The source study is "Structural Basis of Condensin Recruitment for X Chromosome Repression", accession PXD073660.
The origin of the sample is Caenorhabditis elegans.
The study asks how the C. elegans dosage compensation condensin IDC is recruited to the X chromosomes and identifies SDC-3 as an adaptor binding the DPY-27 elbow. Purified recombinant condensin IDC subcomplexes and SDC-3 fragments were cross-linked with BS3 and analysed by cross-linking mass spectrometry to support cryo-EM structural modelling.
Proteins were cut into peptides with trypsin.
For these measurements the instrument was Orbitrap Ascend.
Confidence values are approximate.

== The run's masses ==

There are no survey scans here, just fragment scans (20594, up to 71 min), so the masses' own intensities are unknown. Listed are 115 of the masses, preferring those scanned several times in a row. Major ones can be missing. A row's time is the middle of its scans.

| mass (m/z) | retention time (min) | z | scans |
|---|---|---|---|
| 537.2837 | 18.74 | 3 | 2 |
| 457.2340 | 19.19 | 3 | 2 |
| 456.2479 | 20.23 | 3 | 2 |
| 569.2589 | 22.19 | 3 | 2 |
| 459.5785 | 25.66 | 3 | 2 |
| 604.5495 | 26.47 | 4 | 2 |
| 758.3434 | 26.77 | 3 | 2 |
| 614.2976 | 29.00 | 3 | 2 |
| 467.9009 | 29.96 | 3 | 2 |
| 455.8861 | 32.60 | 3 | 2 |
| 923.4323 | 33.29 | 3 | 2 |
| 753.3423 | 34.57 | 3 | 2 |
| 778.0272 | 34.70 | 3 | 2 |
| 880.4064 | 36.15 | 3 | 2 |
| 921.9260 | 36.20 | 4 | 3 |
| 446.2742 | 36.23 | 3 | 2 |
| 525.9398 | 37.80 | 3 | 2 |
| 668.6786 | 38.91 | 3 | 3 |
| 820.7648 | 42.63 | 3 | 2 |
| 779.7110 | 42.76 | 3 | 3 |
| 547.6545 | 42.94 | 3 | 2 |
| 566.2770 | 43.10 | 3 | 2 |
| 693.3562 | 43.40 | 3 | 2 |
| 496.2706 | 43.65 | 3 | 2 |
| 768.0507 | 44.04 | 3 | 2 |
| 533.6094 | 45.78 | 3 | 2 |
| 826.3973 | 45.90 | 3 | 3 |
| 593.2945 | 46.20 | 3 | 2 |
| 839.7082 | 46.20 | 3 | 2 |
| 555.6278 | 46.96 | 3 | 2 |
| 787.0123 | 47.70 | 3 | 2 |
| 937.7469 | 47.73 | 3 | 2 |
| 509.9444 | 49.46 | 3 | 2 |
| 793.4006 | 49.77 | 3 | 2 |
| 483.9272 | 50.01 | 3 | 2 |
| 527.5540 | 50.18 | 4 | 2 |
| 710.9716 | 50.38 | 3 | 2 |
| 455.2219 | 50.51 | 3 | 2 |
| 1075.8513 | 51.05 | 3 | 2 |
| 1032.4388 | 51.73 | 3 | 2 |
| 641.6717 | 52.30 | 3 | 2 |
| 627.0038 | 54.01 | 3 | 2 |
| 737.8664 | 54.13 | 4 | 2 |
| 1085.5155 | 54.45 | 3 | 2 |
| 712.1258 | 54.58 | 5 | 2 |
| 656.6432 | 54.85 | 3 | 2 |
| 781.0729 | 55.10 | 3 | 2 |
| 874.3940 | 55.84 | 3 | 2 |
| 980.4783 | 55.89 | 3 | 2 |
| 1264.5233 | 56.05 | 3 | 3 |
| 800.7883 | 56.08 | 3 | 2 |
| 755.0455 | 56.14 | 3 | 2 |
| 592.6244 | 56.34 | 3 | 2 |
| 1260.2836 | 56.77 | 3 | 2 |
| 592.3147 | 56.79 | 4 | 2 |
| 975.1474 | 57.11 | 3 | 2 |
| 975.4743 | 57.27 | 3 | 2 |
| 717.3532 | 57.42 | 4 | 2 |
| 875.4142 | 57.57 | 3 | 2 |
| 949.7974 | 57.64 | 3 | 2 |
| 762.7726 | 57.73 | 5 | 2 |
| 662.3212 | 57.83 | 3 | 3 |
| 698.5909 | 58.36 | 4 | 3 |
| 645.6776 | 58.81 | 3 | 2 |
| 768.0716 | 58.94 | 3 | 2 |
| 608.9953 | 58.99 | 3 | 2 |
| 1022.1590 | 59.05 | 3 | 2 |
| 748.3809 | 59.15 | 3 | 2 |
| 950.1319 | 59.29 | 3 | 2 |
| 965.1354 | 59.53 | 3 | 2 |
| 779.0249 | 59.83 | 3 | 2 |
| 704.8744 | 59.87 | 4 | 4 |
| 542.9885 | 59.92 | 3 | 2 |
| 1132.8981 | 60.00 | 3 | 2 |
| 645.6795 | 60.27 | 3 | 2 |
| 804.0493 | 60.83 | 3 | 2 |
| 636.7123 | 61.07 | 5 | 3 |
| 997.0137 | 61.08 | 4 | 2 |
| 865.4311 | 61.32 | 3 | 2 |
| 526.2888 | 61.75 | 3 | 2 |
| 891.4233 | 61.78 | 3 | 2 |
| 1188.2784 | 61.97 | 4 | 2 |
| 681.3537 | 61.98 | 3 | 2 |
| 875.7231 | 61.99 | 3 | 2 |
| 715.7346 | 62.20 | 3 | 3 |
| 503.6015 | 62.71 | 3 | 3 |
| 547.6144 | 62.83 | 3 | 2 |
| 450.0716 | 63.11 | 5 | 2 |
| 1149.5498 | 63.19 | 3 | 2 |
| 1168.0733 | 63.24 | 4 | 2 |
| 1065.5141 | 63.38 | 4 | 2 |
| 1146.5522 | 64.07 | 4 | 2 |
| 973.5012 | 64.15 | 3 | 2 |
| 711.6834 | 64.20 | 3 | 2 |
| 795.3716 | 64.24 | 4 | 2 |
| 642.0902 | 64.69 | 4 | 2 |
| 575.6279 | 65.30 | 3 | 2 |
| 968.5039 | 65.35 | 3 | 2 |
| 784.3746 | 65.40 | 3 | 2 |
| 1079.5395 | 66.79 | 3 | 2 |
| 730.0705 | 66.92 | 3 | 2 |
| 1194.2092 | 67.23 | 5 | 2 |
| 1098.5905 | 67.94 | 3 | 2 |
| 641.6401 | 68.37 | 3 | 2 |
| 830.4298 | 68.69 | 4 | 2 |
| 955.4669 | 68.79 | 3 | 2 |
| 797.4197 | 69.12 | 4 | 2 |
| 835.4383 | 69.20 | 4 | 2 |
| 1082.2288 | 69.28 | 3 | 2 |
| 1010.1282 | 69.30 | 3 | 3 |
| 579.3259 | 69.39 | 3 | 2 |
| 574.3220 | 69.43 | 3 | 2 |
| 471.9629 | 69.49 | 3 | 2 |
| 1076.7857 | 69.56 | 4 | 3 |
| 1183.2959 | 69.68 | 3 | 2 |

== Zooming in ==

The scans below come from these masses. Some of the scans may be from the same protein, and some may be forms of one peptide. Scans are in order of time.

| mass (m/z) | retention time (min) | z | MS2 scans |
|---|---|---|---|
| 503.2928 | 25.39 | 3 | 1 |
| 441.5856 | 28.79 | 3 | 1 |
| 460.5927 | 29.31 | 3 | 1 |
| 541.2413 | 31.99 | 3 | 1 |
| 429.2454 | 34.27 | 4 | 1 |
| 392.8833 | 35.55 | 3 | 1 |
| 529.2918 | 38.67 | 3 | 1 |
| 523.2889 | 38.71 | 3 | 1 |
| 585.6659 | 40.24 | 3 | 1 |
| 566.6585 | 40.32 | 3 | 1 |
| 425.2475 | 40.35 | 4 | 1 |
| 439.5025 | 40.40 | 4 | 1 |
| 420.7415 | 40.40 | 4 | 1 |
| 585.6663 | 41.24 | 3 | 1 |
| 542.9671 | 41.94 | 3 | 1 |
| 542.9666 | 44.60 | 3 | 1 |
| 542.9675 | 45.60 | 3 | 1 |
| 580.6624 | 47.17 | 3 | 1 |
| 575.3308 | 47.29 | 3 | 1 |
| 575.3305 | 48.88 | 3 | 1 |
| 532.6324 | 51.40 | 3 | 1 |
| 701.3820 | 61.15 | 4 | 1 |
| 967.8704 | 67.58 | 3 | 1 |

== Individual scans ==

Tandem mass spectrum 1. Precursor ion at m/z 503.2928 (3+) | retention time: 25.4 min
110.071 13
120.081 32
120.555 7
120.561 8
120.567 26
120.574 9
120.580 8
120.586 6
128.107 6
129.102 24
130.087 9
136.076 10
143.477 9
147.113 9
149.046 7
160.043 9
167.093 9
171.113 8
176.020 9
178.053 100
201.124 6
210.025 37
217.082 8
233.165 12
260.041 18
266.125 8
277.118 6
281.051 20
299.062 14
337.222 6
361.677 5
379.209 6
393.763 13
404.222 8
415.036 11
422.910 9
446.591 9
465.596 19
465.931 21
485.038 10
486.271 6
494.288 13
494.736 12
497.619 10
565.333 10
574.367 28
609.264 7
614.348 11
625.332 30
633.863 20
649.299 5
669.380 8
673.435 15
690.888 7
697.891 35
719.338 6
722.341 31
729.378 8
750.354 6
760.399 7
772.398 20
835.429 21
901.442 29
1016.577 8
Peak labels: 697.891 [y12++], 722.341 [b7], 574.367 [y4], 129.102 [y1-H2O], 465.931 [y12+++ 13C], 835.429 [b8], 633.863 [y10++], 465.596 [y12+++], 673.435 [y5], 110.071 [imm H], 393.763 [y6++], 497.619 [precursor-NH3+++], 565.333 [y9++], 446.591 [y11+++], 422.910 [y10+++], 147.113 [y1], 130.087 [y1-NH3], 669.380 [y11++], 171.113 [b2], 266.125 [internal-GAH], 1016.577 [y8], 337.222 [y5++], 379.209 [b4], 361.677 [b7++]
Sequence: IGAHIDDIVNK(+57.02)KK
How sure: 35%
Lower-ranked matches: IGAHIDDIVNKK(+57.02)K (35%); other (30%)
The fragments leave the site open.
From: Condensin complex subunit dpy-26 (dpy-26, G5EGE9), if the peptide is right

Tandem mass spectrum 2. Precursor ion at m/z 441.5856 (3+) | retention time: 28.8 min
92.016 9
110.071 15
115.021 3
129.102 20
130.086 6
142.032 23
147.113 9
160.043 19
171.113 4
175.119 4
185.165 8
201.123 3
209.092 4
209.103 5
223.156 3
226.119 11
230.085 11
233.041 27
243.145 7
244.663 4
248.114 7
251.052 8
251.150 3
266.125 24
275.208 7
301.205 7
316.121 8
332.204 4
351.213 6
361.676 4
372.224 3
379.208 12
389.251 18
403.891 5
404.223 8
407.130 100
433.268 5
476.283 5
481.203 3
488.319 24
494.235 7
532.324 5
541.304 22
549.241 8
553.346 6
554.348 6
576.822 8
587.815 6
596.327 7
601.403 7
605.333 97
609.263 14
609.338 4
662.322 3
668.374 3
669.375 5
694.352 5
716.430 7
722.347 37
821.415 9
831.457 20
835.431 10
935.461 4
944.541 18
Peak labels: 605.333 [y11++], 722.347 [b7], 488.319 [y4], 266.125 [internal-GAH], 541.304 [y9++], 129.102 [y1-H2O], 831.457 [y7], 389.251 [y3], 944.541 [y8], 110.071 [imm H], 379.208 [b4], 835.431 [b8], 147.113 [y1], 576.822 [y10++], 243.145 [internal-NK], 596.327 [y11-H2O++], 716.430 [y6], 301.205 [y5++], 275.208 [y2], 601.403 [y5], 130.086 [y1-NH3], 351.213 [a4], 694.352 [a7], 403.891 [y11+++], 209.103 [internal-AH], 361.676 [b7++], 171.113 [b2], 244.663 [y4++], 251.150 [internal-HI], 481.203 [internal-HIDD], 223.156 [internal-HI-CO], 372.224 [y3-NH3]
Sequence: IGAHIDDIVNKK
How sure: 99%
From: Condensin complex subunit dpy-26 (dpy-26, G5EGE9)

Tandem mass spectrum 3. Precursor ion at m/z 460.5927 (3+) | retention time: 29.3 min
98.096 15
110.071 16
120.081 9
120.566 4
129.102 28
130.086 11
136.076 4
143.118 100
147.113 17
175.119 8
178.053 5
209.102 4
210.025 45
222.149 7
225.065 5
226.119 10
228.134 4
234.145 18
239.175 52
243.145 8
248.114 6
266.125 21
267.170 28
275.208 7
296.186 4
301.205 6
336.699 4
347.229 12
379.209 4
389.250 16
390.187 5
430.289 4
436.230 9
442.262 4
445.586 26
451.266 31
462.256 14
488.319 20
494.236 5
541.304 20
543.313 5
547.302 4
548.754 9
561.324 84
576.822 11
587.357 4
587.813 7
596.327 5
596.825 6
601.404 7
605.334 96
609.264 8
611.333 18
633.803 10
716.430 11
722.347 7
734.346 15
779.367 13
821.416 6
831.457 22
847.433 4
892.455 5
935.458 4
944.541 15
Relative to scan 2, the neutral mass is about 57.02 Da heavier. Shared peaks include that scan's y5, y5++, y6, y7, y8, y9++, y10++ and y11++. Moved by the same mass, divided by the ion's charge: that scan's b2 to 228.134, b4 to 436.230, b7 to 779.367, b7++ to 390.187, b8 to 892.455.
Peak labels: 143.118 [a1], 605.334 [y11++], 129.102 [y1-H2O], 831.457 [y7], 266.125 [internal-GAH], 541.304 [y9++], 488.319 [y4], 147.113 [y1], 110.071 [imm H], 389.250 [y3], 944.541 [y8], 779.367 [b7], 130.086 [y1-NH3], 716.430 [y6], 576.822 [y10++], 436.230 [b4], 243.145 [internal-NK], 601.404 [y5], 275.208 [y2], 596.825 [y11-NH3++], 301.205 [y5++], 596.327 [y11-H2O++], 892.455 [b8], 390.187 [b7++], 228.134 [b2], 379.209 [internal-GAHI], 209.102 [internal-AH]
Sequence: (+57.02)-IGAHIDDIVNKK
How sure: 85%
Lower-ranked matches: other (15%)
From: Condensin complex subunit dpy-26 (dpy-26, G5EGE9)

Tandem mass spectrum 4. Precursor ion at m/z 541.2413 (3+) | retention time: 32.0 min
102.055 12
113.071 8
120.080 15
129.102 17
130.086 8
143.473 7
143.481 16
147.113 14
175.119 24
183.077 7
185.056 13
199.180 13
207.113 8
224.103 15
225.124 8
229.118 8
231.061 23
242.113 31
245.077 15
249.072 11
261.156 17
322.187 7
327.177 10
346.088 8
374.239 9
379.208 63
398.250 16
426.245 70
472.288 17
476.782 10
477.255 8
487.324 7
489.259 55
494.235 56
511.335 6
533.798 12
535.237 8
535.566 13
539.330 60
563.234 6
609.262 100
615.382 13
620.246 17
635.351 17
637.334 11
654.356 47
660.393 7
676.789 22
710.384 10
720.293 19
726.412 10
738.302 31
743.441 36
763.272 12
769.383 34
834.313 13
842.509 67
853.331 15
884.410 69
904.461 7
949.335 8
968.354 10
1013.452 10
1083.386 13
Peak labels: 609.262 [y5], 426.245 [b3], 884.410 [b7], 379.208 [y3], 539.330 [b4], 494.235 [y4], 654.356 [b5], 769.383 [b6], 738.302 [y6], 175.119 [y1], 231.061 [internal-DD], 720.293 [y6-H2O], 398.250 [a3], 853.331 [y7], 245.077 [internal-DE], 120.080 [imm F], 1083.386 [y9], 535.566 [precursor-NH3+++], 102.055 [imm E], 637.334 [b5-NH3], 327.177 [b2], 1013.452 [b8], 968.354 [y8], 229.118 [internal-LD], 535.237 [precursor-H2O+++], 346.088 [internal-DDD], 322.187 [y2], 511.335 [a4]
Sequence: (+42.01)-RQVLDDDEDDGFR
How sure: 85%
Lower-ranked matches: other (15%)
From: Condensin complex subunit dpy-26 (dpy-26, G5EGE9)

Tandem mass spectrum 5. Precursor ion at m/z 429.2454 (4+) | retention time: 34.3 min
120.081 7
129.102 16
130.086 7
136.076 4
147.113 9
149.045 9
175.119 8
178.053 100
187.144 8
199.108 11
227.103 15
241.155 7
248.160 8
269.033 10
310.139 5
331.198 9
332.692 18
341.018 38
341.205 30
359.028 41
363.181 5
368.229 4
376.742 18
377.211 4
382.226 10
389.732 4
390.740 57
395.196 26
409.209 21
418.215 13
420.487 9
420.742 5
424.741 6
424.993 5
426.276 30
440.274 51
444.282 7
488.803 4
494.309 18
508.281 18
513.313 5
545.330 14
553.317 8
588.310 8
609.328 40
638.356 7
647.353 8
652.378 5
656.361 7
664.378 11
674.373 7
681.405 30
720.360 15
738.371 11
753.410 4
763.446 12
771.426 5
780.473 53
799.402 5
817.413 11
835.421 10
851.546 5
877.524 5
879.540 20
Peak labels: 390.740 [b7++], 780.473 [b7], 440.274 [b8++], 609.328 [y5], 341.205 [b6++], 681.405 [b6], 395.196 [y3], 409.209 [y7-H2O++], 879.540 [b8], 332.692 [b6-NH3++], 508.281 [y4], 129.102 [y1-H2O], 227.103 [internal-PE], 720.360 [y6-H2O], 545.330 [y5-CH4SO], 418.215 [y7++], 763.446 [b7-NH3], 199.108 [internal-PE-CO], 738.371 [y6], 817.413 [y7-H2O], 664.378 [b6-NH3], 382.226 [b7-NH3++], 835.421 [y7], 331.198 [y3-CH4SO], 147.113 [y1], 248.160 [y2], 553.317 [b10++], 130.086 [y1-NH3], 444.282 [y4-CH4SO], 674.373 [y6-CH4SO], 424.741 [precursor-H2O++++], 771.426 [y7-CH4SO], 424.993 [precursor-H2O++++ 13C], 851.546 [a8], 488.803 [b9++]
Sequence: KIRPADVVPETIM(+15.99)TK
How sure: 99%
From: Condensin complex subunit dpy-26 (dpy-26, G5EGE9)

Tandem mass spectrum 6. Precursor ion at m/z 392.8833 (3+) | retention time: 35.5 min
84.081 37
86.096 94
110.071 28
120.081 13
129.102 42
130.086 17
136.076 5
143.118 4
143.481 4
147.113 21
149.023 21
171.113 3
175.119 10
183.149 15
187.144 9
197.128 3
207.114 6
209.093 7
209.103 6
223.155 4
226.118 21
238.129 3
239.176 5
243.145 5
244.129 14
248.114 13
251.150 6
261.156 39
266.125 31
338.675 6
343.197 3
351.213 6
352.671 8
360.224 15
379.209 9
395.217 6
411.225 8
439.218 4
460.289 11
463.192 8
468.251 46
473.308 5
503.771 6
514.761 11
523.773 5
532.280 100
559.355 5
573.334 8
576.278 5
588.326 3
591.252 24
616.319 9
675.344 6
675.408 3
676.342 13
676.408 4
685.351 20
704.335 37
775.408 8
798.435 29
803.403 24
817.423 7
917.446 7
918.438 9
Against scan 2, this peptide measures about 146.11 Da lighter. Recurring here: scan 2's b2, b4 and y1. Moved by the same mass, divided by the ion's charge: that scan's y7 to 685.351 (y6 here), y8 to 798.435 (y7 here), y9++ to 468.251 (y8++ here), y10++ to 503.771 (y9++ here), y11++ to 532.280 (y10++ here).
Peak labels: 532.280 [y10++], 86.096 [imm L/I], 468.251 [y8++], 129.102 [y1-H2O], 261.156 [y2], 84.081 [imm K-NH3], 704.335 [b7], 266.125 [internal-GAH], 798.435 [y7], 110.071 [imm H], 147.113 [y1], 685.351 [y6], 130.086 [y1-NH3], 360.224 [y3], 244.129 [y2-NH3], 676.342 [a7], 379.209 [b4], 463.192 [internal-HID(-18.01)D], 352.671 [b7++], 817.423 [b8], 503.771 [y9++], 209.103 [internal-AH], 351.213 [a4], 251.150 [internal-HI], 473.308 [y4], 243.145 [y2-H2O], 439.218 [internal-ID(-18.01)DI], 143.118 [a2], 223.155 [internal-HI-CO], 343.197 [y3-NH3], 171.113 [b2]
Sequence: IGAHID(-18.01)DIVNK
How sure: 70%
Lower-ranked matches: IGAHIDD(-18.01)IVNK (15%)
The fragments leave the site open.
From: Condensin complex subunit dpy-26 (dpy-26, G5EGE9)

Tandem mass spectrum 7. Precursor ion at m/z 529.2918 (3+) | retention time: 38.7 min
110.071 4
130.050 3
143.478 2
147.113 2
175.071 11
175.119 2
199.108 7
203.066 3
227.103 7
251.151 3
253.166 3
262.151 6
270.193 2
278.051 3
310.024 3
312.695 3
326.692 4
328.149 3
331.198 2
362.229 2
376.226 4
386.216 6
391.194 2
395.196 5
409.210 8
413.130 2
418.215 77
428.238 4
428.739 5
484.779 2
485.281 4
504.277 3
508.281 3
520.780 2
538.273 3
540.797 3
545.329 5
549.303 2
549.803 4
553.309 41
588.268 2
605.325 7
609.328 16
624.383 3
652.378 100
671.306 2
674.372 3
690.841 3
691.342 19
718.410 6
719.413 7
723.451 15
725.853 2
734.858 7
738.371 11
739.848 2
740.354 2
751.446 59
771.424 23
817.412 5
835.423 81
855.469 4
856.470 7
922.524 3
Relative to scan 5, the neutral mass is about 128.10 Da lighter. Recurring here: scan 5's y1, y3, y4, y5, y6, y7 and y7++. Shifted by that mass, divided by the ion's charge: that scan's b6 to 553.309 (b5 here), b7 to 652.378 (b6 here), b7++ to 326.692 (b6++ here), b8 to 751.446 (b7 here), b8++ to 376.226 (b7++ here).
Peak labels: 652.378 [b6], 835.423 [y7], 418.215 [y7++], 751.446 [b7], 553.309 [b5], 771.424 [y7-CH4SO], 609.328 [y5], 723.451 [a7], 738.371 [y6], 409.210 [y7-H2O++], 227.103 [internal-PE], 199.108 [internal-PE-CO], 386.216 [y7-CH4SO++], 395.196 [y3], 817.412 [y7-H2O], 545.329 [y5-CH4SO], 376.226 [b7++], 326.692 [b6++], 624.383 [a6], 328.149 [internal-PET], 508.281 [y4], 674.372 [y6-CH4SO], 253.166 [b2-NH3], 175.119 [b3-H2O++], 270.193 [b2], 588.268 [internal-PETIM(+15.99)], 331.198 [y3-CH4SO], 147.113 [y1]
Sequence: IRPADVVPETIM(+15.99)TK
How sure: 99%
From: Condensin complex subunit dpy-26 (dpy-26, G5EGE9)

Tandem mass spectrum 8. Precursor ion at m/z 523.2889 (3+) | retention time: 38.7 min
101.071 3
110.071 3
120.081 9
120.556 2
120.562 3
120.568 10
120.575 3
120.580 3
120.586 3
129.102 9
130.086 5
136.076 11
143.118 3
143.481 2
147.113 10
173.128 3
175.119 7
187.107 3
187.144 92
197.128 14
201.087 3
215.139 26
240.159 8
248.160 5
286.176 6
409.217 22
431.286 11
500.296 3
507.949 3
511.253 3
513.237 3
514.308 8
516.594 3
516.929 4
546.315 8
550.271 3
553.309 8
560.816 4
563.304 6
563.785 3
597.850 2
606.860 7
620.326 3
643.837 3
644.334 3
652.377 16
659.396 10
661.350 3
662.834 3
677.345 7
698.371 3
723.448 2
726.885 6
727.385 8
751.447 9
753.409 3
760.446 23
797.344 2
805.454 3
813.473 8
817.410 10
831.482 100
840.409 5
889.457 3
Peak labels: 652.377 [b6], 817.410 [y7], 147.113 [y1], 129.102 [y1-H2O], 751.447 [b7], 553.309 [b5], 175.119 [b3-H2O++], 130.086 [y1-NH3], 248.160 [y2], 753.409 [y7-CH4SO], 723.448 [a7]
Sequence: IRPADVVPET(-18.01)IM(+15.99)TK
How sure: 25%
Lower-ranked matches: IRPADVVPE(-18.01)TIM(+15.99)TK (10%); other (65%)
The fragments leave the site open.
From: Condensin complex subunit dpy-26 (dpy-26, G5EGE9), if the peptide is right

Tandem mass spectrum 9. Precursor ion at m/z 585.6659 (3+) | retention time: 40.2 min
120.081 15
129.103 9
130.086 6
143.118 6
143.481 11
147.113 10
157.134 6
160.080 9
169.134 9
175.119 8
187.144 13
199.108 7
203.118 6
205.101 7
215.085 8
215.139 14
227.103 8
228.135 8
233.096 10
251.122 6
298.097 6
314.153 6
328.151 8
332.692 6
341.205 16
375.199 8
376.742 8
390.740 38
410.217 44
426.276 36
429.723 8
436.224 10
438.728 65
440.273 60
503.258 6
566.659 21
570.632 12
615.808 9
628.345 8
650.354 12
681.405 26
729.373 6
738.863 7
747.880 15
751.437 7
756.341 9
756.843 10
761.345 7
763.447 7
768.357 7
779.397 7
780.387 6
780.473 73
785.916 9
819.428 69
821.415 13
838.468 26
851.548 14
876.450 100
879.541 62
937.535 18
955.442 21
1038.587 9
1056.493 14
Compared with scan 5, this peptide measures about 41.02 Da heavier. Shared peaks include scan 5's b6, b6++, b7, b7++, b8, b8++ and y1. Moved by the same mass, divided by the ion's charge: that scan's y3 to 436.224, y5 to 650.354, y6 to 779.397, y7 to 876.450, y7++ to 438.728.
Peak labels: 876.450 [y7], 780.473 [b7], 438.728 [y7++], 879.541 [b8], 440.273 [b8++], 390.740 [b7++], 681.405 [b6], 341.205 [b6++], 215.139 [internal-TI], 851.548 [a8], 187.144 [internal-TI-CO], 650.354 [y5], 147.113 [y1], 436.224 [y3], 129.103 [y1-H2O], 328.151 [internal-PET], 429.723 [y7-H2O++], 227.103 [internal-PE], 779.397 [y6], 763.447 [b7-NH3], 199.108 [internal-PE-CO], 332.692 [b6-NH3++], 130.086 [y1-NH3]
Sequence: KIRPADVVPETIM(+57.02)TK
How sure: 75%
Lower-ranked matches: other (25%)
From: Condensin complex subunit dpy-26 (dpy-26, G5EGE9), if the peptide is right

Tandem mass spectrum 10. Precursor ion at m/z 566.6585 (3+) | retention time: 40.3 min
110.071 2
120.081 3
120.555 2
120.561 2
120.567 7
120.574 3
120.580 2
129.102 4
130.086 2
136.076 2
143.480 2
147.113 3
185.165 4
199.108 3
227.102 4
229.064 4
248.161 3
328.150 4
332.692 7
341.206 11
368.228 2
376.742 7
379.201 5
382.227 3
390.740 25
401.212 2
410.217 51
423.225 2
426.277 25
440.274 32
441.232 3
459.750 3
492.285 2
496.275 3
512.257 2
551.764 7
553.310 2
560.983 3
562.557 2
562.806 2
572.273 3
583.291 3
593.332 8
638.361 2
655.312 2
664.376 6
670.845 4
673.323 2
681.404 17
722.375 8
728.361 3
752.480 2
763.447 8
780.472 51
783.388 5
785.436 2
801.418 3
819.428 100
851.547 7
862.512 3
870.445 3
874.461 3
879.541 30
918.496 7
Against scan 5, this peptide measures about 16.00 Da lighter. Shared peaks include that scan's b6, b6++, b7, b7++, b8, b8++, y1 and y2. Moved by the same mass: scan 5's y3 to 379.201, y4 to 492.285, y5 to 593.332, y6 to 722.375, y7 to 819.428.
Peak labels: 819.428 [y7], 780.472 [b7], 410.217 [y7++], 440.274 [b8++], 879.541 [b8], 390.740 [b7++], 681.404 [b6], 341.206 [b6++], 593.332 [y5], 763.447 [b7-NH3], 722.375 [y6], 918.496 [y8], 851.547 [a8], 332.692 [b6-NH3++], 664.376 [b6-NH3], 379.201 [y3], 328.150 [internal-PET], 129.102 [y1-H2O], 227.102 [internal-PE], 441.232 [internal-PETI], 248.161 [y2], 382.227 [b7-NH3++], 459.750 [y8++], 147.113 [y1], 801.418 [y7-H2O], 862.512 [b8-NH3], 572.273 [internal-PETIM], 199.108 [internal-PE-CO], 560.983 [precursor-NH3+++], 752.480 [a7], 401.212 [y7-H2O++], 673.323 [internal-PETIMT], 130.086 [y1-NH3], 785.436 [y14++], 492.285 [y4]
Sequence: KIRPADVVPETIMTK
How sure: 99%
From: Condensin complex subunit dpy-26 (dpy-26, G5EGE9)

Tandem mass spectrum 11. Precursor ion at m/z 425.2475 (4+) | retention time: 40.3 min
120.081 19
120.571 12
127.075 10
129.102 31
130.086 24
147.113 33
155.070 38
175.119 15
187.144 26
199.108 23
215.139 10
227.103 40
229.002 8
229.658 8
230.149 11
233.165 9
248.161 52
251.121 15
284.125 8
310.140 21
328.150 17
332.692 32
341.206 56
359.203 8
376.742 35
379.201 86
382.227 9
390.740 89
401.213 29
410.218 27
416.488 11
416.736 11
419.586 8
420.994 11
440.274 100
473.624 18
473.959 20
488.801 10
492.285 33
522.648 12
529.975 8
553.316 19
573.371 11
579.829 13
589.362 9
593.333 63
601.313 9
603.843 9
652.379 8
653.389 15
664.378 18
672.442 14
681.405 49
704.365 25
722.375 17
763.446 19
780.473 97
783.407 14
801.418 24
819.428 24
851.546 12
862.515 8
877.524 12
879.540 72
The same neutral mass as scan 10, at another charge and at about the same time. Shared peaks include that scan's y1, y2, y3, y4, y5, y6, y7 and y7++.
Peak labels: 440.274 [b8++], 780.473 [b7], 390.740 [b7++], 379.201 [y3], 879.540 [b8], 593.333 [y5], 341.206 [b6++], 248.161 [y2], 681.405 [b6], 227.103 [internal-PE], 492.285 [y4], 147.113 [y1], 332.692 [b6-NH3++], 129.102 [y1-H2O], 401.213 [y7-H2O++], 410.218 [y7++], 187.144 [internal-TI-CO], 704.365 [y6-H2O], 130.086 [y1-NH3], 819.428 [y7], 801.418 [y7-H2O], 199.108 [internal-PE-CO], 310.140 [internal-PET-H2O], 553.316 [b10++], 763.446 [b7-NH3], 664.378 [b6-NH3], 722.375 [y6], 328.150 [internal-PET], 851.546 [a8], 230.149 [y2-H2O], 420.994 [precursor-NH3++++], 488.801 [b9++], 215.139 [internal-TI], 382.227 [b7-NH3++], 603.843 [b11++], 284.125 [internal-PAD], 862.515 [b8-NH3]
Sequence: KIRPADVVPETIMTK
How sure: 99%
From: Condensin complex subunit dpy-26 (dpy-26, G5EGE9)

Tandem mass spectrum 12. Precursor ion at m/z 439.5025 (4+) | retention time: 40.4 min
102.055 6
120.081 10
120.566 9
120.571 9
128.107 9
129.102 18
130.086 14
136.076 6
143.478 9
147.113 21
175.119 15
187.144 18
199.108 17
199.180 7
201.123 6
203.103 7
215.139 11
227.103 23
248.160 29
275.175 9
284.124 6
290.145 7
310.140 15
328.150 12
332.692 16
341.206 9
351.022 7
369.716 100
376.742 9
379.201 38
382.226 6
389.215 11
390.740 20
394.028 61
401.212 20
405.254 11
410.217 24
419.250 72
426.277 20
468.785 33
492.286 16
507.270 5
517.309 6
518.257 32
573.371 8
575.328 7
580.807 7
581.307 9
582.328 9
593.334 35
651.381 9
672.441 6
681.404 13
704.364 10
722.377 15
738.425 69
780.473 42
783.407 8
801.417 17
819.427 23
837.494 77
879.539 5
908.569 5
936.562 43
Peak labels: 369.716 [b6++], 837.494 [b7], 419.250 [b7++], 738.425 [b6], 936.562 [b8], 379.201 [y3], 593.334 [y5], 468.785 [b8++], 248.160 [y2], 410.217 [y7++], 227.103 [internal-PE], 819.427 [y7], 147.113 [y1], 401.212 [y7-H2O++], 129.102 [y1-H2O], 187.144 [internal-TI-CO], 801.417 [y7-H2O], 199.108 [internal-PE-CO], 492.286 [y4], 722.377 [y6], 310.140 [internal-PET-H2O], 130.086 [y1-NH3], 328.150 [internal-PET], 215.139 [internal-TI], 704.364 [y6-H2O], 517.309 [b9++], 102.055 [imm E], 284.124 [internal-PAD], 908.569 [a8]
Sequence: (+57.02)-KIRPADVVPETIMTK
How sure: 35%
Lower-ranked matches: K(+57.02)IRPADVVPETIMTK (25%); KIRPAD(+57.02)VVPETIMTK (10%); other (30%)
The fragments leave the site open.
From: Condensin complex subunit dpy-26 (dpy-26, G5EGE9), if the peptide is right

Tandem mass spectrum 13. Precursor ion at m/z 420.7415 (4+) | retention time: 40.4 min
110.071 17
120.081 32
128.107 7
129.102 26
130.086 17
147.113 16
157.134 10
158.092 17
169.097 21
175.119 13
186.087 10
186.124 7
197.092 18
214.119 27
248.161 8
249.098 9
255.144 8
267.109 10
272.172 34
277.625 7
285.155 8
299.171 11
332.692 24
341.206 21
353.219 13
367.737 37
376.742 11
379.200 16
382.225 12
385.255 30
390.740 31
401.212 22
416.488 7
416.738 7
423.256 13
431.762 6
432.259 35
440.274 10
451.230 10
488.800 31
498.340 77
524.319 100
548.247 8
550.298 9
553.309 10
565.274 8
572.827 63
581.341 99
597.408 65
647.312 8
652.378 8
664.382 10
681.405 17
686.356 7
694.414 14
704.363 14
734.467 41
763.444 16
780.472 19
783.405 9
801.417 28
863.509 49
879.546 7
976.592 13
Against scan 10, the neutral mass is about 18.02 Da lighter. Shared peaks include that scan's b6++, b7, b7++, b8, b8++, y1, y2 and y3. Shifted by that mass, divided by the ion's charge: scan 10's y6 to 704.363, y7 to 801.417, y7++ to 401.212.
Peak labels: 390.740 [b7++], 488.800 [b9++], 801.417 [y7], 129.102 [y1-H2O], 332.692 [b6-NH3++], 401.212 [y7++], 341.206 [b6++], 780.472 [b7], 130.086 [y1-NH3], 681.405 [b6], 763.444 [b7-NH3], 147.113 [y1], 379.200 [y3], 704.363 [y6], 976.592 [b9], 382.225 [b7-NH3++], 664.382 [b6-NH3], 440.274 [b8++], 783.405 [y7-H2O], 248.161 [y2], 416.488 [precursor-NH3++++], 686.356 [y6-H2O], 416.738 [precursor-NH3++++ 13C], 879.546 [b8], 431.762 [b8-NH3++]
Sequence: KIRPADVVPET(-18.01)IMTK
How sure: 60%
Lower-ranked matches: KIRPADVVPE(-18.01)TIMTK (30%)
The fragments leave the site open.
From: Condensin complex subunit dpy-26 (dpy-26, G5EGE9)

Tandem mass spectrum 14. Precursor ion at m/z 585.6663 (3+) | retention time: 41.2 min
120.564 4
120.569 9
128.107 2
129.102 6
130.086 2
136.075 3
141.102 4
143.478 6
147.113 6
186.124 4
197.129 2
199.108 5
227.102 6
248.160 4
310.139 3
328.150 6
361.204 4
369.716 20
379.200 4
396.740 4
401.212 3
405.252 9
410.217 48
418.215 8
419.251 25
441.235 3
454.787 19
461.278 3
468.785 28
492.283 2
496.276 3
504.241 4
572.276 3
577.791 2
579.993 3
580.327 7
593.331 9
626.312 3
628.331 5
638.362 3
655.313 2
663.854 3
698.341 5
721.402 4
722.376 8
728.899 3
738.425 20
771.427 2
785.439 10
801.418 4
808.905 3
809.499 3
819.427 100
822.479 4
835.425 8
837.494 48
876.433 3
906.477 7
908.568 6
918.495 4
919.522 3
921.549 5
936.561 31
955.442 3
Peak labels: 819.427 [y7], 410.217 [y7++], 837.494 [b7], 936.561 [b8], 468.785 [b8++], 419.251 [b7++], 369.716 [b6++], 738.425 [b6], 785.439 [y14++], 593.331 [y5], 722.376 [y6], 129.102 [y1-H2O], 227.102 [internal-PE], 908.568 [a8], 147.113 [y1], 328.150 [internal-PET], 199.108 [internal-PE-CO], 141.102 [b2-H2O++], 379.200 [y3], 721.402 [b6-NH3], 248.160 [y2], 918.495 [y8], 801.418 [y7-H2O], 361.204 [b6-NH3++], 310.139 [internal-PET-H2O], 441.235 [internal-PETI], 572.276 [internal-PETIM], 809.499 [a7], 401.212 [y7-H2O++], 728.899 [y13++], 579.993 [precursor-NH3+++], 197.129 [internal-VP], 130.086 [y1-NH3], 492.283 [y4]
Sequence: K(+57.02)IRPADVVPETIMTK
How sure: 45%
Lower-ranked matches: (+57.02)-KIRPADVVPETIMTK (45%)
The fragments leave the site open.
From: Condensin complex subunit dpy-26 (dpy-26, G5EGE9)

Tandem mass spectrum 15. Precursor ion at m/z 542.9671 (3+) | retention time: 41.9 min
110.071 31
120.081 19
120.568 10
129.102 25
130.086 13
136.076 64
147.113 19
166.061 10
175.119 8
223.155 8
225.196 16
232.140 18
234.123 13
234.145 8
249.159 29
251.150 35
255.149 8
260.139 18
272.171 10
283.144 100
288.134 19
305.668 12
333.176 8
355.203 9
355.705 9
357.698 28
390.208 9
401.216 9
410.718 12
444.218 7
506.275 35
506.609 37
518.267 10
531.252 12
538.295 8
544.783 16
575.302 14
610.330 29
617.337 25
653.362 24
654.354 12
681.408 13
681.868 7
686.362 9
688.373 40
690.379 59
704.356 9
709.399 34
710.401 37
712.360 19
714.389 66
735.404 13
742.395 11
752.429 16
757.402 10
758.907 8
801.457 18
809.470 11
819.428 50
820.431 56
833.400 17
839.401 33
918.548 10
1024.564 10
Peak labels: 819.428 [y7], 709.399 [b6], 610.330 [b5], 129.102 [y1-H2O], 147.113 [y1], 681.408 [a6], 130.086 [y1-NH3], 305.668 [b5++], 757.402 [y13++], 355.203 [b6++], 401.216 [y7-H2O++], 175.119 [b3-H2O++]
Sequence: IRPAD(+57.02)VVPETIMTK
How sure: 30%
Lower-ranked matches: (+57.02)-IRPADVVPETIMTK (10%); other (60%)
The fragments leave the site open.
From: Condensin complex subunit dpy-26 (dpy-26, G5EGE9), if the peptide is right

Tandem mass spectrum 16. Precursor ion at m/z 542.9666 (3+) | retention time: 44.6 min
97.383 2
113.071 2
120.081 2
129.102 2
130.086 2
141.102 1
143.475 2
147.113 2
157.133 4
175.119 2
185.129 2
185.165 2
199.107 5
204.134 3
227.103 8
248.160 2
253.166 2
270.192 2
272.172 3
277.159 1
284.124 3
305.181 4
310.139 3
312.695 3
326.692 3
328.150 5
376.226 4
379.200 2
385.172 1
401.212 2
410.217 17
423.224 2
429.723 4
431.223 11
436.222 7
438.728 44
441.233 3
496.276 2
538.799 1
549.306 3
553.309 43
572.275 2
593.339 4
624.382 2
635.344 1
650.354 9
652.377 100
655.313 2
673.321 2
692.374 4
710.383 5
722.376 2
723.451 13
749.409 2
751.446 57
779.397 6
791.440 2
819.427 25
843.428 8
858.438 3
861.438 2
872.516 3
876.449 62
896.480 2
Compared with scan 7, this peptide measures about 41.02 Da heavier. The peaks in common include scan 7's b2, b5, b6, b6++, b7, b7++ and y1. Shifted by that mass: scan 7's y3 to 436.222, y4 to 549.306, y5 to 650.354, y6 to 779.397, y7 to 876.449.
Peak labels: 652.377 [b6], 876.449 [y7], 751.446 [b7], 438.728 [y7++], 553.309 [b5], 723.451 [a7], 650.354 [y5], 227.103 [internal-PE], 436.222 [y3], 779.397 [y6], 199.107 [internal-PE-CO], 328.150 [internal-PET], 376.226 [b7++], 429.723 [y7-H2O++], 326.692 [b6++], 310.139 [internal-PET-H2O], 858.438 [y7-H2O], 284.124 [internal-PAD], 441.233 [internal-PETI], 549.306 [y4], 624.382 [a6], 253.166 [b2-NH3], 129.102 [y1-H2O], 270.192 [b2], 248.160 [y2], 130.086 [y1-NH3], 147.113 [y1], 175.119 [b3-H2O++], 277.159 [b5++]
Sequence: IRPADVVPETIM(+57.02)TK
How sure: 70%
Lower-ranked matches: other (30%)
From: Condensin complex subunit dpy-26 (dpy-26, G5EGE9), if the peptide is right

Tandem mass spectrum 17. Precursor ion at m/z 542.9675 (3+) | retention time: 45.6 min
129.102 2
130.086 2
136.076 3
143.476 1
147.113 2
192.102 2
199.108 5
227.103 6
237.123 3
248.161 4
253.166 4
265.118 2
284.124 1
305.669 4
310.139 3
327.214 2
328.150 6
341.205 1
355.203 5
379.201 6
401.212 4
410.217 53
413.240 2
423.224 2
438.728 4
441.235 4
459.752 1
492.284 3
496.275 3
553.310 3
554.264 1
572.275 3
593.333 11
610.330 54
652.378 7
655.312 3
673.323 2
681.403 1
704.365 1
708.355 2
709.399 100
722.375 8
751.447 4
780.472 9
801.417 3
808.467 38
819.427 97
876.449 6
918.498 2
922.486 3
Relative to scan 10, this peptide measures about 71.07 Da lighter. Recurring here: scan 10's y3, y4, y5, y6, y7, y7++, y8 and y8++. Shifted by that mass, divided by the ion's charge: that scan's b6 to 610.330 (b5 here), b6++ to 305.669 (b5++ here), b7 to 709.399 (b6 here), b7++ to 355.203 (b6++ here), b8 to 808.467 (b7 here).
Peak labels: 709.399 [b6], 819.427 [y7], 610.330 [b5], 410.217 [y7++], 808.467 [b7], 593.333 [y5], 780.472 [a7], 722.375 [y6], 227.103 [internal-PE], 379.201 [y3], 328.150 [internal-PET], 355.203 [b6++], 199.108 [internal-PE-CO], 305.669 [b5++], 401.212 [y7-H2O++], 441.235 [internal-PETI], 248.161 [y2], 572.275 [internal-PETIM], 801.417 [y7-H2O], 310.139 [internal-PET-H2O], 492.284 [y4], 147.113 [y1], 129.102 [y1-H2O], 918.498 [y8], 673.323 [internal-PETIMT], 130.086 [y1-NH3], 327.214 [b2], 704.365 [y6-H2O], 284.124 [internal-PAD], 459.752 [y8++], 681.403 [a6]
Sequence: (+57.02)-IRPADVVPETIMTK
How sure: 65%
Lower-ranked matches: IRPAD(+57.02)VVPETIMTK (5%); other (30%)
The fragments leave the site open.
From: Condensin complex subunit dpy-26 (dpy-26, G5EGE9), if the peptide is right

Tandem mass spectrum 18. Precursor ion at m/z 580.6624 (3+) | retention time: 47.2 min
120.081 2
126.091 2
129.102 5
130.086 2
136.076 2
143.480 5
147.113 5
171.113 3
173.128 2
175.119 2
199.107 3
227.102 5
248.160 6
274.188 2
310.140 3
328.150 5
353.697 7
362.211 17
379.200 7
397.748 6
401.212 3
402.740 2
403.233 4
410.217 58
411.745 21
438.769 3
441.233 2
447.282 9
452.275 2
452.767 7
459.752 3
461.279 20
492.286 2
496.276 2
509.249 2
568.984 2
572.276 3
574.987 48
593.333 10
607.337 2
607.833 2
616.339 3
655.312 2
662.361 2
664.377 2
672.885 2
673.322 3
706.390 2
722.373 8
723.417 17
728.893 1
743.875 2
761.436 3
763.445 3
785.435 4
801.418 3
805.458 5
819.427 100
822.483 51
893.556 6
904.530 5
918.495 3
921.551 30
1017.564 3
Against scan 11, the neutral mass is about 42.00 Da heavier. Shared peaks include that scan's y1, y2, y3, y4, y5, y6, y7 and y7++. Shifted by that mass, divided by the ion's charge: that scan's b6 to 723.417, b6++ to 362.211, b7 to 822.483, b7++ to 411.745, b8 to 921.551.
Peak labels: 819.427 [y7], 410.217 [y7++], 822.483 [b7], 574.987 [precursor-NH3+++], 921.551 [b8], 411.745 [b7++], 461.279 [b8++], 723.417 [b6], 362.211 [b6++], 593.333 [y5], 722.373 [y6], 353.697 [b6-NH3++], 452.767 [b8-NH3++], 379.200 [y3], 893.556 [a8], 248.160 [y2], 129.102 [y1-H2O], 805.458 [b7-NH3], 227.102 [internal-PE], 904.530 [b8-NH3], 328.150 [internal-PET], 147.113 [y1], 785.435 [y14++], 403.233 [b7-NH3++], 801.418 [y7-H2O], 918.495 [y8], 401.212 [y7-H2O++], 572.276 [internal-PETIM], 199.107 [internal-PE-CO], 459.752 [y8++], 310.140 [internal-PET-H2O], 171.113 [b1], 1017.564 [y9], 673.322 [internal-PETIMT], 616.339 [b11-NH3++], 441.233 [internal-PETI], 706.390 [b6-NH3], 492.286 [y4], 452.275 [b8-H2O++], 402.740 [b7-H2O++], 130.086 [y1-NH3], 672.885 [b12-NH3++], 728.893 [y13++]
Sequence: (+42.01)-KIRPADVVPETIMTK
How sure: 90%
From: Condensin complex subunit dpy-26 (dpy-26, G5EGE9)

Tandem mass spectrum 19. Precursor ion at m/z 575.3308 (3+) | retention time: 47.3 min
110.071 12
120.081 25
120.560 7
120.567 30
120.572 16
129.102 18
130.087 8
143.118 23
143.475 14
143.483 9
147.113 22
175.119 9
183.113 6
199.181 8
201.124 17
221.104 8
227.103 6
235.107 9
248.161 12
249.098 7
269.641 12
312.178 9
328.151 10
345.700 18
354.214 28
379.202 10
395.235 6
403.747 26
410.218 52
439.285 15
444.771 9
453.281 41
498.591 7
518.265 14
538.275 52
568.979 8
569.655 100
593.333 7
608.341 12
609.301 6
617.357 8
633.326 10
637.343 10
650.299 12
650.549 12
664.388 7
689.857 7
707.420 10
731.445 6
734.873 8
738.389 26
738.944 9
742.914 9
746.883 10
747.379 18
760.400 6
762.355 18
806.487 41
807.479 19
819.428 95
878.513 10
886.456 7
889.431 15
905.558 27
Peak labels: 569.655 [precursor-NH3+++], 819.428 [y7], 410.218 [y7++], 453.281 [b8++], 806.487 [b7], 354.214 [b6++], 905.558 [b8], 403.747 [b7++], 147.113 [y1], 129.102 [y1-H2O], 345.700 [b6-NH3++], 608.341 [b11-NH3++], 248.161 [y2], 707.420 [b6], 328.151 [internal-PET], 379.202 [y3], 444.771 [b8-NH3++], 130.087 [y1-NH3], 593.333 [y5], 664.388 [b12-H2O++], 395.235 [b7-NH3++], 227.103 [internal-PE]
Sequence: (+26.02)-KIRPADVVPETIMTK
How sure: 30%
Lower-ranked matches: other (70%)
From: Condensin complex subunit dpy-26 (dpy-26, G5EGE9), if the peptide is right

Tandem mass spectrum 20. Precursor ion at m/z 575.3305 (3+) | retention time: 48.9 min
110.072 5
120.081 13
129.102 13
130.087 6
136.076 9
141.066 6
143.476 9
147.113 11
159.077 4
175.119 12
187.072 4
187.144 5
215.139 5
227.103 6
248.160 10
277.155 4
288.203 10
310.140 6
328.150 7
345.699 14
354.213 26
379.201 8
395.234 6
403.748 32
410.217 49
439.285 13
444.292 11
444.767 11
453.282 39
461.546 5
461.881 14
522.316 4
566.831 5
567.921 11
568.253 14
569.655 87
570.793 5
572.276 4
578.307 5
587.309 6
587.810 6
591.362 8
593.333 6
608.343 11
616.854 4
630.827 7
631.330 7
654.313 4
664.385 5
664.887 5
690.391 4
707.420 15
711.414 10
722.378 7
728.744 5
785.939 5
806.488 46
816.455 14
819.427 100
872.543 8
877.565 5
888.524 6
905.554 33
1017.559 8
Against scan 11, this peptide measures about 26.01 Da heavier. Recurring here: that scan's y1, y2, y3, y5, y6, y7 and y7++. Moved by the same mass, divided by the ion's charge: scan 11's b6 to 707.420, b6++ to 354.213, b7 to 806.488, b7++ to 403.748, b8 to 905.554.
Peak labels: 819.427 [y7], 569.655 [precursor-NH3+++], 410.217 [y7++], 806.488 [b7], 453.282 [b8++], 905.554 [b8], 403.748 [b7++], 354.213 [b6++], 707.420 [b6], 345.699 [b6-NH3++], 129.102 [y1-H2O], 444.767 [b8-NH3++], 608.343 [b11-NH3++], 147.113 [y1], 248.160 [y2], 379.201 [y3], 1017.559 [y9], 328.150 [internal-PET], 722.378 [y6], 130.087 [y1-NH3], 593.333 [y5], 227.103 [internal-PE], 310.140 [internal-PET-H2O], 888.524 [b8-NH3], 395.234 [b7-NH3++], 877.565 [a8], 664.887 [b12-NH3++], 664.385 [b12-H2O++], 187.144 [internal-TI-CO], 215.139 [internal-TI], 159.077 [internal-AD-CO], 572.276 [internal-PETIM], 187.072 [internal-AD], 690.391 [b6-NH3], 616.854 [b11++]
Sequence: (+26.02)-KIRPADVVPETIMTK
How sure: 55%
Lower-ranked matches: other (45%)
From: Condensin complex subunit dpy-26 (dpy-26, G5EGE9), if the peptide is right

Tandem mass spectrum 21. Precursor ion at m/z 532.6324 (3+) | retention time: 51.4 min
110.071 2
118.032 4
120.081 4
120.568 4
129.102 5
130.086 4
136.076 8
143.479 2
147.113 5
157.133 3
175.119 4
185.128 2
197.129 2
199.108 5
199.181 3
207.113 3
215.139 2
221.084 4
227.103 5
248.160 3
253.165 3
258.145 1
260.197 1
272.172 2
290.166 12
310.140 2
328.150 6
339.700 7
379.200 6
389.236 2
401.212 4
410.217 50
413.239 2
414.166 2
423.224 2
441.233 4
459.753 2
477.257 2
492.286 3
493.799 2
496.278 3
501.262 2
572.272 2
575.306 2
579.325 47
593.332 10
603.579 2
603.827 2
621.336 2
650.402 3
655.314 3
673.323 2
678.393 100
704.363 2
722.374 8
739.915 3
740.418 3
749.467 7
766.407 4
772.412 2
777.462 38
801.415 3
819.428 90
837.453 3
Against scan 10, the neutral mass is about 102.08 Da lighter. The peaks in common include that scan's y2, y3, y4, y5, y6, y7, y7++ and y8++. Moved by the same mass, divided by the ion's charge: scan 10's b6 to 579.325 (b5 here), b6++ to 290.166 (b5++ here), b7 to 678.393 (b6 here), b7++ to 339.700 (b6++ here), b8 to 777.462 (b7 here).
Peak labels: 678.393 [b6], 819.428 [y7], 410.217 [y7++], 579.325 [b5], 777.462 [b7], 290.166 [b5++], 593.332 [y5], 722.374 [y6], 749.467 [a7], 339.700 [b6++], 328.150 [internal-PET], 379.200 [y3], 227.103 [internal-PE], 147.113 [y1], 129.102 [y1-H2O], 199.108 [internal-PE-CO], 130.086 [y1-NH3], 441.233 [internal-PETI], 401.212 [y7-H2O++], 801.415 [y7-H2O], 492.286 [y4], 650.402 [a6], 248.160 [y2], 310.140 [internal-PET-H2O], 572.272 [internal-PETIM], 673.323 [internal-PETIMT], 704.363 [y6-H2O], 215.139 [internal-TI], 459.753 [y8++], 197.129 [internal-VP], 389.236 [b7++]
Sequence: (+26.02)-IRPADVVPETIMTK
How sure: 50%
Lower-ranked matches: other (50%)
From: Condensin complex subunit dpy-26 (dpy-26, G5EGE9), if the peptide is right

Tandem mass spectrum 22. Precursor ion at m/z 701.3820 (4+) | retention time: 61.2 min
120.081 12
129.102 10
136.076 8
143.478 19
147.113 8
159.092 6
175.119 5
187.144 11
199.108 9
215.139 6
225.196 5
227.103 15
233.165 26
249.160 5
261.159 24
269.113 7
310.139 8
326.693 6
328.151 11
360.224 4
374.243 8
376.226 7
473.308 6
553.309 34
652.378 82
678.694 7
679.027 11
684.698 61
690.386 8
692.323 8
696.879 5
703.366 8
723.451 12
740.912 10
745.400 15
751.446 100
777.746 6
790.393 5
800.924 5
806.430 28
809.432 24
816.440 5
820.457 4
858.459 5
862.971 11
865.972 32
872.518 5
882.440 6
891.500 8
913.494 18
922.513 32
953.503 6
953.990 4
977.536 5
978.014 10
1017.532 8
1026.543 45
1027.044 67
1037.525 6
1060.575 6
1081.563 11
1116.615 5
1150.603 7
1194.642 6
Compared with scan 7, the neutral mass is about 1216.65 Da heavier. Recurring here: scan 7's b5, b6, b6++, b7, b7++ and y1. Shifted by that mass, divided by the ion's charge: scan 7's y7++ to 1026.543 (y18++ here).
Peak labels: 751.446 [b7], 652.378 [b6], 1027.044 [y18++ 13C], 684.698 [y18+++], 1026.543 [y18++], 553.309 [b5], 806.430 [y14++], 261.159 [y2], 913.494 [y16++], 227.103 [internal-PE], 723.451 [a7], 862.971 [y15++], 187.144 [internal-TI-CO], 328.151 [internal-PET], 1081.563 [y10], 129.102 [y1-H2O], 740.912 [y13++], 978.014 [y17++], 199.108 [internal-PE-CO], 703.366 [y6], 690.386 [y12++], 147.113 [y1], 310.139 [internal-PET-H2O], 1017.532 [y18-H2O++], 376.226 [b7++], 1194.642 [y11], 215.139 [internal-TI], 473.308 [y4], 953.503 [y8], 326.693 [b6++], 1060.575 [b10-H2O], 816.440 [y7], 696.879 [precursor-H2O++++], 175.119 [b3-H2O++], 977.536 [b9], 1116.615 [y20-H2O++], 360.224 [y3]
Sequence: IRPADVVPETIMTK(+57.02)IGAHIDDIVNK
How sure: 90%
From: Condensin complex subunit dpy-26 (dpy-26, G5EGE9)

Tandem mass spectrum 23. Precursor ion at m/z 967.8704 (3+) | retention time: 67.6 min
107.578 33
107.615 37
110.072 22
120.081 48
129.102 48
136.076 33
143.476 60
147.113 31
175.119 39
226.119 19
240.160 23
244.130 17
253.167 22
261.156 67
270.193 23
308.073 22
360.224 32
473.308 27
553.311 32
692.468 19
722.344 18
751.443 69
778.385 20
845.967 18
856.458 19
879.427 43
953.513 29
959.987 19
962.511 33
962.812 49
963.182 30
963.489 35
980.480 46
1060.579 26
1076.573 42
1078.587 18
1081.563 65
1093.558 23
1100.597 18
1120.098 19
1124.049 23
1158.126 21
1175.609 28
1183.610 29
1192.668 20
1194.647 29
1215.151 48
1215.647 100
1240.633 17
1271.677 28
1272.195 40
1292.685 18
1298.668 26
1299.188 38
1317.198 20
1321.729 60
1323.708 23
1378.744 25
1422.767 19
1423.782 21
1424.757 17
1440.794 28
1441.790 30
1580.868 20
Peak labels: 1215.647 [b22++ 13C], 261.156 [y2], 1081.563 [y10], 1215.151 [b22++], 129.102 [a1], 360.224 [y3], 147.113 [y1], 1194.647 [y11], 953.513 [y8], 1271.677 [b23++], 473.308 [y4], 253.167 [b4-H2O++], 110.072 [imm H], 1423.782 [y13], 845.967 [b15-NH3++], 244.130 [y2-NH3]
Sequence: K(+27.99)IRPADVVPETIMTKIGAHIDDIVNK
How sure: 30%
Lower-ranked matches: KIRPADVVPET(+27.99)IMTKIGAHIDDIVNK (5%); other (65%)
The fragments leave the site open.
From: Condensin complex subunit dpy-26 (dpy-26, G5EGE9), if the peptide is right

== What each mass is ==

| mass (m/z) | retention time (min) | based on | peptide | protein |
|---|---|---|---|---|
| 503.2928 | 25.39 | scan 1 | IGAHIDDIVNK(+57.02)KK (only a guess) | dpy-26, if the peptide is right |
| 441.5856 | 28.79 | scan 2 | IGAHIDDIVNKK | dpy-26 |
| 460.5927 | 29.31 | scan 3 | (+57.02)-IGAHIDDIVNKK | dpy-26 |
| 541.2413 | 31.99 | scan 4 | (+42.01)-RQVLDDDEDDGFR | dpy-26 |
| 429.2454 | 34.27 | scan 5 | KIRPADVVPETIM(+15.99)TK | dpy-26 |
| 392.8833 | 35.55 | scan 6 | IGAHID(-18.01)DIVNK (site uncertain) | dpy-26 |
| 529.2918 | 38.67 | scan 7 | IRPADVVPETIM(+15.99)TK | dpy-26 |
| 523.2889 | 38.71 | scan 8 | IRPADVVPET(-18.01)IM(+15.99)TK (only a guess) | dpy-26, if the peptide is right |
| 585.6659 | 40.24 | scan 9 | KIRPADVVPETIM(+57.02)TK (uncertain) | dpy-26, if the peptide is right |
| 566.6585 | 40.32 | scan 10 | KIRPADVVPETIMTK | dpy-26 |
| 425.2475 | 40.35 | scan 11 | KIRPADVVPETIMTK | dpy-26 |
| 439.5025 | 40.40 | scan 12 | (+57.02)-KIRPADVVPETIMTK (only a guess) | dpy-26, if the peptide is right |
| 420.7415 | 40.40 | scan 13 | KIRPADVVPET(-18.01)IMTK (site uncertain) | dpy-26 |
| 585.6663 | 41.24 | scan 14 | K(+57.02)IRPADVVPETIMTK (site uncertain) | dpy-26 |
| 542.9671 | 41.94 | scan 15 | IRPAD(+57.02)VVPETIMTK (only a guess) | dpy-26, if the peptide is right |
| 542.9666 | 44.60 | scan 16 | IRPADVVPETIM(+57.02)TK (uncertain) | dpy-26, if the peptide is right |
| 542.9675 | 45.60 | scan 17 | (+57.02)-IRPADVVPETIMTK (uncertain) | dpy-26, if the peptide is right |
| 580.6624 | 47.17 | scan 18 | (+42.01)-KIRPADVVPETIMTK | dpy-26 |
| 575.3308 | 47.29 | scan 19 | (+26.02)-KIRPADVVPETIMTK (only a guess) | dpy-26, if the peptide is right |
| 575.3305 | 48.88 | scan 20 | (+26.02)-KIRPADVVPETIMTK (uncertain) | dpy-26, if the peptide is right |
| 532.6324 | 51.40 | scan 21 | (+26.02)-IRPADVVPETIMTK (uncertain) | dpy-26, if the peptide is right |
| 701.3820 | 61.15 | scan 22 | IRPADVVPETIMTK(+57.02)IGAHIDDIVNK | dpy-26 |
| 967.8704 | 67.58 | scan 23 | K(+27.99)IRPADVVPETIMTKIGAHIDDIVNK (only a guess) | dpy-26, if the peptide is right |

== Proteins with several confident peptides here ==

- Scans 2, 3, 4, 5, 6, 7, 10, 11, 13, 14, 18 and 22: 6 peptides of Condensin complex subunit dpy-26 (dpy-26, G5EGE9). These scans cover residues 15-27 and 39-65 of its 1263 residues. Scans 1, 8, 9, 12, 15, 16, 17, 19, 20, 21 and 23 may belong here too.